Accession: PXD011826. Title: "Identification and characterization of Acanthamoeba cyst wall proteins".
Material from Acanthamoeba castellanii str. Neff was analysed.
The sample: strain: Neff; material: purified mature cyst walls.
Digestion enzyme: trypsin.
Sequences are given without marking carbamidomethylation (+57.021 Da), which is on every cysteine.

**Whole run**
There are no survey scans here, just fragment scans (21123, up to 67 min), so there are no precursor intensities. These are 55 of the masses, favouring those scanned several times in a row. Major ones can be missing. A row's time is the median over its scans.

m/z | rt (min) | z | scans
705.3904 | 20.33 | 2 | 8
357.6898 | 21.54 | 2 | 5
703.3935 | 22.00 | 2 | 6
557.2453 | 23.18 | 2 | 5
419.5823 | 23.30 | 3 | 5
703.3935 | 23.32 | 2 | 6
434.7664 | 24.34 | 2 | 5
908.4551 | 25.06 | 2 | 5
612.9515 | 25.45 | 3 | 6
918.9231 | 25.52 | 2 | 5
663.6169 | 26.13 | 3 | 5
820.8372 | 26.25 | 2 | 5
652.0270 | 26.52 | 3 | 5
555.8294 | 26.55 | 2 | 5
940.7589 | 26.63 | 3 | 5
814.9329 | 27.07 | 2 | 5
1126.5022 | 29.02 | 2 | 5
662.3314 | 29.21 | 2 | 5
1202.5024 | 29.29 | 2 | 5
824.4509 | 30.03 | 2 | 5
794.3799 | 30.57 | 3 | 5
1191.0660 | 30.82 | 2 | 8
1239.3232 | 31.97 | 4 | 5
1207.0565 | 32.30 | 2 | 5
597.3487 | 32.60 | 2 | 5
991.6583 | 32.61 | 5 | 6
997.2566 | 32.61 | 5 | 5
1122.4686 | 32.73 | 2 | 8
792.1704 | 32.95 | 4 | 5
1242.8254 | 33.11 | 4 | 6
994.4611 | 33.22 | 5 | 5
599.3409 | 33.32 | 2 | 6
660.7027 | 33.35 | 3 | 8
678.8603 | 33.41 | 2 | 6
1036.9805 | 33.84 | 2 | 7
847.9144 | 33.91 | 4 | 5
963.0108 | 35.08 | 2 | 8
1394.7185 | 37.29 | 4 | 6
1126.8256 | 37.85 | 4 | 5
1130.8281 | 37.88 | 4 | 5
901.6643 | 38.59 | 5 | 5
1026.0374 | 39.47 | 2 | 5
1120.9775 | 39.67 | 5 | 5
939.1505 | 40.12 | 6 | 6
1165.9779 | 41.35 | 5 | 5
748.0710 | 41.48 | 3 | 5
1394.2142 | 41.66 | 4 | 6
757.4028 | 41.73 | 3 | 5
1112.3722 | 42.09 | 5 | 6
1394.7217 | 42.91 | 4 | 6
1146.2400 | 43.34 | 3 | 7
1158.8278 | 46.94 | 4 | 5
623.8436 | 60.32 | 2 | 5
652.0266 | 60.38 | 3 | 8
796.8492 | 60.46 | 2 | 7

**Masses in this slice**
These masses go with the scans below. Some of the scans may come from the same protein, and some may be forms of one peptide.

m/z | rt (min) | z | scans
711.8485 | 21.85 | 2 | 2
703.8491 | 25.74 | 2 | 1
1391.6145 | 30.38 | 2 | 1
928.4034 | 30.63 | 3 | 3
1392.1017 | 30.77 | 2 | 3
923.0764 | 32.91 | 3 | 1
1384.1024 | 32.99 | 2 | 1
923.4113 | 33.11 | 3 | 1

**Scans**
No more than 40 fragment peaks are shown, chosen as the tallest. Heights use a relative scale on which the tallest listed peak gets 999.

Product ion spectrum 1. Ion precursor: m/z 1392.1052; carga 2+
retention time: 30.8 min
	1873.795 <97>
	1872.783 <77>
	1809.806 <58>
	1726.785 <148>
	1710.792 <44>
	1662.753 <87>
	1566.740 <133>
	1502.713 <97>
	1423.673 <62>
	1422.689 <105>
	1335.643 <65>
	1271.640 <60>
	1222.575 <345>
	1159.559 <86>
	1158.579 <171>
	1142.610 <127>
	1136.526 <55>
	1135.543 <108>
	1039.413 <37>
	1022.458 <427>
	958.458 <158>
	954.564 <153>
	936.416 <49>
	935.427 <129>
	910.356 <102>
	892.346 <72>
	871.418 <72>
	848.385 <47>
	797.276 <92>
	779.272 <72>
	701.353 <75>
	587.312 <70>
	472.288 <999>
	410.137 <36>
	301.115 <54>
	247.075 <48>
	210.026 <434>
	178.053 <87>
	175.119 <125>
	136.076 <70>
Likeliest peptide: MDYSN[Deamidated]GQLFCGSSISLSSM[Oxidation]NDPSLR
Conf.: 85%
Other possibilities: MDYSNGQ[Deamidated]LFCGSSISLSSM[Oxidation]NDPSLR (5%)
Too few site-determining ions to place the modification firmly.
Protein: Choice-of-anchor A domain-containing protein (ACA1_164810, L8GRM4)
Interpreted peaks (best match): 136.076 [imm. Y]; 175.119 [y1]; 247.075 [b2]; 301.115 [internal-N[Deamidated]GQ]; 410.137 [b3]; 472.288 [y4]; 587.312 [y5]; 701.353 [y6]; 779.272 [b7-H2O]; 797.276 [b7]; 848.385 [y7]; 892.346 [b8-H2O]; 910.356 [b8]; 935.427 [y8]; 958.458 [y9-CH4SO]; 1022.458 [y9]; 1039.413 [b9-H2O]; 1135.543 [y10]; 1158.579 [y11-CH4SO]; 1222.575 [y11]; 1335.643 [y12]; 1422.689 [y13]; 1566.740 [y15]; 1726.785 [y16]

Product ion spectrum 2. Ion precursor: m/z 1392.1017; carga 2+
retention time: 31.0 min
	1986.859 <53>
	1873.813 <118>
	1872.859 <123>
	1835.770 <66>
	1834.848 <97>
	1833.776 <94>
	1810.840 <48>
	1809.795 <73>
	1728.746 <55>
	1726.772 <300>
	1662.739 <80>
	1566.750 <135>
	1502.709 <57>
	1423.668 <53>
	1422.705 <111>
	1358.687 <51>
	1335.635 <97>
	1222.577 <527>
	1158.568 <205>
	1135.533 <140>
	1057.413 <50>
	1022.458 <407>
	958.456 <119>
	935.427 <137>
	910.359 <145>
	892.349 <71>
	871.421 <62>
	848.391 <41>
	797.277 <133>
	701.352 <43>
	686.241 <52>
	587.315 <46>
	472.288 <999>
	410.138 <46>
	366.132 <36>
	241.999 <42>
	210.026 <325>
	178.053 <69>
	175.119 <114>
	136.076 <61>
The same precursor as scan 1 and at about the same time. Shared peaks include scan 1's y7, y8, y9, y10, y11, y13, y15 and y16.
Likeliest peptide: MDYSN[Deamidated]GQLFCGSSISLSSM[Oxidation]NDPSLR
Conf.: 90%
Protein: Choice-of-anchor A domain-containing protein (ACA1_164810, L8GRM4)
Interpreted peaks: 136.076 [imm. Y]; 175.119 [y1]; 366.132 [internal-DYS]; 410.138 [b3]; 472.288 [y4]; 587.315 [y5]; 701.352 [y6]; 797.277 [b7]; 848.391 [y7]; 871.421 [y8-CH4SO]; 892.349 [b8-H2O]; 910.359 [b8]; 935.427 [y8]; 958.456 [y9-CH4SO]; 1022.458 [y9]; 1135.533 [y10]; 1158.568 [y11-CH4SO]; 1222.577 [y11]; 1358.687 [y13-CH4SO]; 1422.705 [y13]; 1566.750 [y15]; 1726.772 [y16]

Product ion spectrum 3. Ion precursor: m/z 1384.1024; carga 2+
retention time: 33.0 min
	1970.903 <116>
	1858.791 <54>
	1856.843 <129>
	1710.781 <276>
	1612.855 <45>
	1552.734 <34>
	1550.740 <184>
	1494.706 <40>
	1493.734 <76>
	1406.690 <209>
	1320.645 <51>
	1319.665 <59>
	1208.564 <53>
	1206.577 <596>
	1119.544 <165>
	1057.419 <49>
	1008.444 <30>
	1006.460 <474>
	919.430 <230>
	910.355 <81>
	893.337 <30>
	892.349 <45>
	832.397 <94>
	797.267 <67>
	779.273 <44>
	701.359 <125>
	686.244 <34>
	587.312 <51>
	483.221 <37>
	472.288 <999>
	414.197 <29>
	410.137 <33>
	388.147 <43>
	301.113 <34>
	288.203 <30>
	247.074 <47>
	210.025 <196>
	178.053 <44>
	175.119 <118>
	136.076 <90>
Against scan 2, this peptide measures about 16.00 Da lighter. Recurring here: scan 2's b3, b7, b8, y1, y4, y5 and y6. Moved by the same mass: that scan's y7 to 832.397, y8 to 919.430, y9 to 1006.460, y10 to 1119.544, y11 to 1206.577.
Likeliest peptide: MDYSN[Deamidated]GQLFCGSSISLSSMNDPSLR
Conf.: 90%
Protein: Choice-of-anchor A domain-containing protein (ACA1_164810, L8GRM4)
Interpreted peaks: 136.076 [imm. Y]; 175.119 [y1]; 247.074 [b2]; 288.203 [y2]; 301.113 [internal-N[Deamidated]GQ]; 388.147 [internal-SN[Deamidated]GQ]; 410.137 [b3]; 414.197 [internal-N[Deamidated]GQL]; 472.288 [y4]; 587.312 [y5]; 701.359 [y6]; 779.273 [b7-H2O]; 797.267 [b7]; 832.397 [y7]; 892.349 [b8-H2O]; 893.337 [b8-NH3]; 910.355 [b8]; 919.430 [y8]; 1006.460 [y9]; 1057.419 [b9]; 1119.544 [y10]; 1206.577 [y11]; 1319.665 [y12]; 1406.690 [y13]; 1493.734 [y14]; 1550.740 [y15]; 1710.781 [y16]; 1970.903 [y18]

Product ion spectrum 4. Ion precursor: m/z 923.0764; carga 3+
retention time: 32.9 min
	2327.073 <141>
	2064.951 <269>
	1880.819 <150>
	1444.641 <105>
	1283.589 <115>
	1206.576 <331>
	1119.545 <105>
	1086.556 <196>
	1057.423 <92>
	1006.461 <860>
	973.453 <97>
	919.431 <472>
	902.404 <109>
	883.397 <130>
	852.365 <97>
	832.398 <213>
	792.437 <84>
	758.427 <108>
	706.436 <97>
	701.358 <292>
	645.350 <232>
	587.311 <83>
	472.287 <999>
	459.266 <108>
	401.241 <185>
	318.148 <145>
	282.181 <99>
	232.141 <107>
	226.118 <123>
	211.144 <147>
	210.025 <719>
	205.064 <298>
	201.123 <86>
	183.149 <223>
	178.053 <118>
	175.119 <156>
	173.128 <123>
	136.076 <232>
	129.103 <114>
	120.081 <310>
The same neutral mass as scan 3, in a different charge state and at about the same time. The peaks in common include scan 3's y4, y5, y6, y7, y8, y9, y10 and y11.
Likeliest peptide: MDYSN[Deamidated]GQLFCGSSISLSSMNDPSLR
Conf.: 70%
Other possibilities: MDYSNGQLFCGSSISLSSMNDPSLR at M+1 (15%)
The 1 Da shift has two readings: isotope or deamidation.
Protein: Choice-of-anchor A domain-containing protein (ACA1_164810, L8GRM4)
Interpreted peaks (best match): 120.081 [imm. F]; 136.076 [imm. Y]; 173.128 [internal-SI-CO]; 175.119 [y1]; 201.123 [internal-SI]; 401.241 [internal-SISL]; 472.287 [y4]; 587.311 [y5]; 701.358 [y6]; 832.398 [y7]; 902.404 [y8-NH3]; 919.431 [y8]; 1006.461 [y9]; 1057.423 [b9]; 1119.545 [y10]; 1206.576 [y11]

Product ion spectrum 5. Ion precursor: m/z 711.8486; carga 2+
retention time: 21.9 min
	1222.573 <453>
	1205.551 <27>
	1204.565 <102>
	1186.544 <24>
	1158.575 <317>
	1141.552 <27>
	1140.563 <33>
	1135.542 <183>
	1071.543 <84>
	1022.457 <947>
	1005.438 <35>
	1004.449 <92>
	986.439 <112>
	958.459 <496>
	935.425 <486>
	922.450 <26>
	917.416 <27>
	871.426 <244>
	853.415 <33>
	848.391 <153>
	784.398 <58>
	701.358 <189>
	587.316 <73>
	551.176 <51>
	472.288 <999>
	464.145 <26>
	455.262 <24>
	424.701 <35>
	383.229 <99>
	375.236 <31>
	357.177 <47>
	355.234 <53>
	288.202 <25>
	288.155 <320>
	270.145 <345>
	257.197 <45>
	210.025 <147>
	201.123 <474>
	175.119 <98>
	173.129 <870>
Against scan 2, the neutral mass is about 1360.51 Da lighter. Recurring here: scan 2's y4, y5, y6, y7, y8, y9, y10 and y11.
Likeliest peptide: SISLSSM[Oxidation]NDPSLR
Conf.: 99%
Protein: Choice-of-anchor A domain-containing protein (ACA1_164810, L8GRM4)
Interpreted peaks: 173.129 [a2]; 175.119 [y1]; 201.123 [b2]; 270.145 [b3-H2O]; 288.155 [b3]; 288.202 [y2]; 375.236 [y3]; 383.229 [b4-H2O]; 424.701 [y7²⁺]; 455.262 [y4-NH3]; 464.145 [internal-SM[Oxidation]ND]; 472.288 [y4]; 587.316 [y5]; 701.358 [y6]; 784.398 [y7-CH4SO]; 848.391 [y7]; 871.426 [y8-CH4SO]; 917.416 [y8-H2O]; 935.425 [y8]; 958.459 [y9-CH4SO]; 1004.449 [y9-H2O]; 1005.438 [y9-NH3]; 1022.457 [y9]; 1071.543 [y10-CH4SO]; 1135.542 [y10]; 1158.575 [y11-CH4SO]; 1204.565 [y11-H2O]; 1205.551 [y11-NH3]; 1222.573 [y11]

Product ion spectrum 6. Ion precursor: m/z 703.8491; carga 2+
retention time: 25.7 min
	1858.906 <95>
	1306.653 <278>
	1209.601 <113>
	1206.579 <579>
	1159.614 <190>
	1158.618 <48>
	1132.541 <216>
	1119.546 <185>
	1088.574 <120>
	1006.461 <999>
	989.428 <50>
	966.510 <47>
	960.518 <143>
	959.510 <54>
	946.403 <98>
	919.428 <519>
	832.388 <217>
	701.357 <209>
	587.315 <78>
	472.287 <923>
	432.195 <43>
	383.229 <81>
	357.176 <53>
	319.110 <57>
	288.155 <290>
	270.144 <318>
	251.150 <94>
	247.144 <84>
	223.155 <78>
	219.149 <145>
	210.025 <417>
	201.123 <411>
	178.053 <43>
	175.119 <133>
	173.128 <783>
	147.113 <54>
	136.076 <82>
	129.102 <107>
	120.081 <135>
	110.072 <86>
Compared with scan 5, this peptide measures about 16.00 Da lighter. Shared peaks include scan 5's b2, b3, y1, y4, y5 and y6. Shifted by that mass: scan 5's y8 to 919.428, y9 to 1006.461, y10 to 1119.546, y11 to 1206.579.
Likeliest peptide: SISLSSMNDPSLR
Conf.: 99%
Protein: Choice-of-anchor A domain-containing protein (ACA1_164810, L8GRM4)
Interpreted peaks: 173.128 [a2]; 175.119 [y1]; 201.123 [b2]; 270.144 [b3-H2O]; 288.155 [b3]; 383.229 [b4-H2O]; 472.287 [y4]; 587.315 [y5]; 701.357 [y6]; 919.428 [y8]; 989.428 [y9-NH3]; 1006.461 [y9]; 1119.546 [y10]; 1206.579 [y11]

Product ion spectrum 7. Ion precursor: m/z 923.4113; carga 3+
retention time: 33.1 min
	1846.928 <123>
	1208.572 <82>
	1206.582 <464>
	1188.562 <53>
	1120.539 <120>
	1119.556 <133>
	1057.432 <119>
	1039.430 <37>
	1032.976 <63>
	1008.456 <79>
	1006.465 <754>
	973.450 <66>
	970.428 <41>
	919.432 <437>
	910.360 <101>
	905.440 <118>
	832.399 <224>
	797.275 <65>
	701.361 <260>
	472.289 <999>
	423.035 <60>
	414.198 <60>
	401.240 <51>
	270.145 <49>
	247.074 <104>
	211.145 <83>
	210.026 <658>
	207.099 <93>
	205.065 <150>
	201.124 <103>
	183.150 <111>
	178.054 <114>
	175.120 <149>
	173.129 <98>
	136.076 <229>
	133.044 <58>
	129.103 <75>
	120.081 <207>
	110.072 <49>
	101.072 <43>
Likeliest peptide: MDYSN[Deamidated]GQLFCGSSISLSSMNDPSLR at M+1
Conf.: 85%
Protein: Choice-of-anchor A domain-containing protein (ACA1_164810, L8GRM4)
Interpreted peaks: 101.072 [imm. Q]; 120.081 [imm. F]; 133.044 [imm. C(cam)]; 136.076 [imm. Y]; 173.129 [internal-SI-CO]; 175.120 [y1]; 201.124 [internal-SI]; 247.074 [b2]; 401.240 [internal-SISL]; 414.198 [internal-N[Deamidated]GQL]; 472.289 [y4]; 701.361 [y6]; 797.275 [b7]; 832.399 [y7]; 910.360 [b8]; 919.432 [y8]; 1006.465 [y9]; 1039.430 [b9-H2O]; 1057.432 [b9]; 1119.556 [y10]; 1188.562 [y11-H2O]; 1206.582 [y11]

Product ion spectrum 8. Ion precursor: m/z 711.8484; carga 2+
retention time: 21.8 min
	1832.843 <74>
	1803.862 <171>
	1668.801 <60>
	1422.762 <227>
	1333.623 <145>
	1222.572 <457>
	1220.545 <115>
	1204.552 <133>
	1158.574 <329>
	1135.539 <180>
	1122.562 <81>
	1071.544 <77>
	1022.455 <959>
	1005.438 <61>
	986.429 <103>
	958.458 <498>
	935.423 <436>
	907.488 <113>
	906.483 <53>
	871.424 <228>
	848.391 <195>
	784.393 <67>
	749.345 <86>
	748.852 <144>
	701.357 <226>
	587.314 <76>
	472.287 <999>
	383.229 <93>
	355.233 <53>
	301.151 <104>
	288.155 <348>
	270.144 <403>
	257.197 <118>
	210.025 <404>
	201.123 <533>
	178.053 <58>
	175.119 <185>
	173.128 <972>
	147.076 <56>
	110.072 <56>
Same precursor as scan 5 and at about the same time. Recurring here: that scan's y4, y5, y6, y7, y8, y9, y10 and y11.
Likeliest peptide: SISLSSM[Oxidation]NDPSLR
Conf.: 99%
Protein: Choice-of-anchor A domain-containing protein (ACA1_164810, L8GRM4)
Interpreted peaks: 173.128 [a2]; 175.119 [y1]; 201.123 [b2]; 270.144 [b3-H2O]; 288.155 [b3]; 383.229 [b4-H2O]; 472.287 [y4]; 587.314 [y5]; 701.357 [y6]; 784.393 [y7-CH4SO]; 848.391 [y7]; 871.424 [y8-CH4SO]; 935.423 [y8]; 958.458 [y9-CH4SO]; 1005.438 [y9-NH3]; 1022.455 [y9]; 1071.544 [y10-CH4SO]; 1135.539 [y10]; 1158.574 [y11-CH4SO]; 1204.552 [y11-H2O]; 1222.572 [y11]

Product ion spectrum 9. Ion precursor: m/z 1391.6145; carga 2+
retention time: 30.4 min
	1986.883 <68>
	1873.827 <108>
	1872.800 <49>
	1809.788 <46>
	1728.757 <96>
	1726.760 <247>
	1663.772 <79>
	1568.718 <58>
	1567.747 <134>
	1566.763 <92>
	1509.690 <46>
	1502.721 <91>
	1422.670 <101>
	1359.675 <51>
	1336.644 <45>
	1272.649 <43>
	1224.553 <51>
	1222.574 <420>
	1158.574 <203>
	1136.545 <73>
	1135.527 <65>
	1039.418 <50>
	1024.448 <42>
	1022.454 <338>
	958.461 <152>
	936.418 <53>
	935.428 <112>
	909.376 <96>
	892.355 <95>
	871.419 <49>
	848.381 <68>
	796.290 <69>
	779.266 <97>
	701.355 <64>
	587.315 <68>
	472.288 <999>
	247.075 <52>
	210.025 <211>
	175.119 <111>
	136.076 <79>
Relative to scan 2, the neutral mass is about 0.97 Da lighter. Recurring here: that scan's y6, y7, y8, y9, y10, y11, y15 and y16. Shifted by that mass: scan 2's b7 to 796.290, b8 to 909.376.
Likeliest peptide: MDYSNGQLFCGSSISLSSM[Oxidation]NDPSLR
Conf.: 99%
Protein: Choice-of-anchor A domain-containing protein (ACA1_164810, L8GRM4)
Interpreted peaks: 136.076 [imm. Y]; 175.119 [y1]; 247.075 [b2]; 472.288 [y4]; 587.315 [y5]; 701.355 [y6]; 779.266 [b7-NH3]; 796.290 [b7]; 848.381 [y7]; 892.355 [b8-NH3]; 909.376 [b8]; 935.428 [y8]; 958.461 [y9-CH4SO]; 1022.454 [y9]; 1039.418 [b9-NH3]; 1135.527 [y10]; 1158.574 [y11-CH4SO]; 1222.574 [y11]; 1422.670 [y13]; 1566.763 [y15]; 1726.760 [y16]; 1873.827 [y17]

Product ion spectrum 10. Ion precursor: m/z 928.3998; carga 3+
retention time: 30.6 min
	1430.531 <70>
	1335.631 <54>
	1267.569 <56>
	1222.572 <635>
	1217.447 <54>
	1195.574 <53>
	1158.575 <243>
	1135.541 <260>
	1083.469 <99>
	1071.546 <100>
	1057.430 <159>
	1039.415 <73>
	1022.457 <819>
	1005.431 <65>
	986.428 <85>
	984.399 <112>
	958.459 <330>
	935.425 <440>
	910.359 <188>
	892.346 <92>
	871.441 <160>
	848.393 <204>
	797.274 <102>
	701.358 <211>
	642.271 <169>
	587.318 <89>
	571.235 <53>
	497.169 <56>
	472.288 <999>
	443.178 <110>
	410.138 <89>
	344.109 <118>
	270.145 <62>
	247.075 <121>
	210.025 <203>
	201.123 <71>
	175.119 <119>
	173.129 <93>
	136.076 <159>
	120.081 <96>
Same neutral mass as scan 2, in a different charge state and at about the same time. Recurring here: that scan's y4, y5, y6, y7, y8, y9, y10 and y11.
Likeliest peptide: MDYSN[Deamidated]GQLFCGSSISLSSM[Oxidation]NDPSLR
Conf.: 90%
Protein: Choice-of-anchor A domain-containing protein (ACA1_164810, L8GRM4)
Interpreted peaks: 120.081 [imm. F]; 136.076 [imm. Y]; 173.129 [internal-SI-CO]; 175.119 [y1]; 201.123 [internal-SI]; 247.075 [b2]; 410.138 [b3]; 472.288 [y4]; 497.169 [b4]; 587.318 [y5]; 701.358 [y6]; 797.274 [b7]; 848.393 [y7]; 892.346 [b8-H2O]; 910.359 [b8]; 935.425 [y8]; 958.459 [y9-CH4SO]; 1005.431 [y9-NH3]; 1022.457 [y9]; 1039.415 [b9-H2O]; 1057.430 [b9]; 1071.546 [y10-CH4SO]; 1135.541 [y10]; 1158.575 [y11-CH4SO]; 1222.572 [y11]; 1430.531 [b13-H2O]

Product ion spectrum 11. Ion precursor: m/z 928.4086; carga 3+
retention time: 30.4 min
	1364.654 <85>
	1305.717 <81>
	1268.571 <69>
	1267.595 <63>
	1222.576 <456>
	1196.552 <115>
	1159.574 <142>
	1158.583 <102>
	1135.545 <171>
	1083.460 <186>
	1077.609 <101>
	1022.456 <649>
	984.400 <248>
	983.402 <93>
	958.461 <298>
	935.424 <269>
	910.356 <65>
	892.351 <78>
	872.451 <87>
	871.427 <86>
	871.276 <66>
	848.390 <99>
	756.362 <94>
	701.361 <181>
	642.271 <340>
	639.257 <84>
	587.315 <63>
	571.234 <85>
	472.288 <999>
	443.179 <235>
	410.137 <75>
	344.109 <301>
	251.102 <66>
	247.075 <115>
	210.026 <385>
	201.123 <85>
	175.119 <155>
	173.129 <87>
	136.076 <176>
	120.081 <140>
Same neutral mass as scan 1, at another charge and at about the same time. Recurring here: that scan's y4, y5, y6, y7, y8, y9, y10 and y11.
Likeliest peptide: MDYSN[Deamidated]GQLFCGSSISLSSM[Oxidation]NDPSLR
Conf.: 50%
Other possibilities: MDYSNGQLFCGSSISLSSM[Oxidation]NDPSLR at M+1 (35%)
The 1 Da shift has two readings: isotope or deamidation.
Protein: Choice-of-anchor A domain-containing protein (ACA1_164810, L8GRM4)
Interpreted peaks (best match): 120.081 [imm. F]; 136.076 [imm. Y]; 173.129 [internal-SI-CO]; 175.119 [y1]; 201.123 [internal-SI]; 247.075 [b2]; 251.102 [internal-YS]; 410.137 [b3]; 472.288 [y4]; 587.315 [y5]; 701.361 [y6]; 848.390 [y7]; 871.427 [y8-CH4SO]; 892.351 [b8-H2O]; 910.356 [b8]; 935.424 [y8]; 958.461 [y9-CH4SO]; 1022.456 [y9]; 1135.545 [y10]; 1158.583 [y11-CH4SO]; 1222.576 [y11]

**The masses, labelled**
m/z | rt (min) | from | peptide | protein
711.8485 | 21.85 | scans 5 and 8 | SISLSSM[Oxidation]NDPSLR | Choice-of-anchor A domain-containing protein (L8GRM4)
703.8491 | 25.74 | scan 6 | SISLSSMNDPSLR | Choice-of-anchor A domain-containing protein (L8GRM4)
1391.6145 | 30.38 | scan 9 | MDYSNGQLFCGSSISLSSM[Oxidation]NDPSLR | Choice-of-anchor A domain-containing protein (L8GRM4)
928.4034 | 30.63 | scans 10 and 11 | MDYSN[Deamidated]GQLFCGSSISLSSM[Oxidation]NDPSLR | Choice-of-anchor A domain-containing protein (L8GRM4)
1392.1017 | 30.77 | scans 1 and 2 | MDYSN[Deamidated]GQLFCGSSISLSSM[Oxidation]NDPSLR | Choice-of-anchor A domain-containing protein (L8GRM4)
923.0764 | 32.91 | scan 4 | MDYSN[Deamidated]GQLFCGSSISLSSMNDPSLR (uncertain) | Choice-of-anchor A domain-containing protein (L8GRM4)
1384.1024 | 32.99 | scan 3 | MDYSN[Deamidated]GQLFCGSSISLSSMNDPSLR | Choice-of-anchor A domain-containing protein (L8GRM4)
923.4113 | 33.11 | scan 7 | MDYSN[Deamidated]GQLFCGSSISLSSMNDPSLR at M+1 | Choice-of-anchor A domain-containing protein (L8GRM4)

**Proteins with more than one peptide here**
- Scans 1, 2, 3, 4, 5, 6, 7, 8, 9, 10 and 11: 2 peptides of Choice-of-anchor A domain-containing protein (ACA1_164810, L8GRM4). These scans cover residues 352-376 of its 532 residues.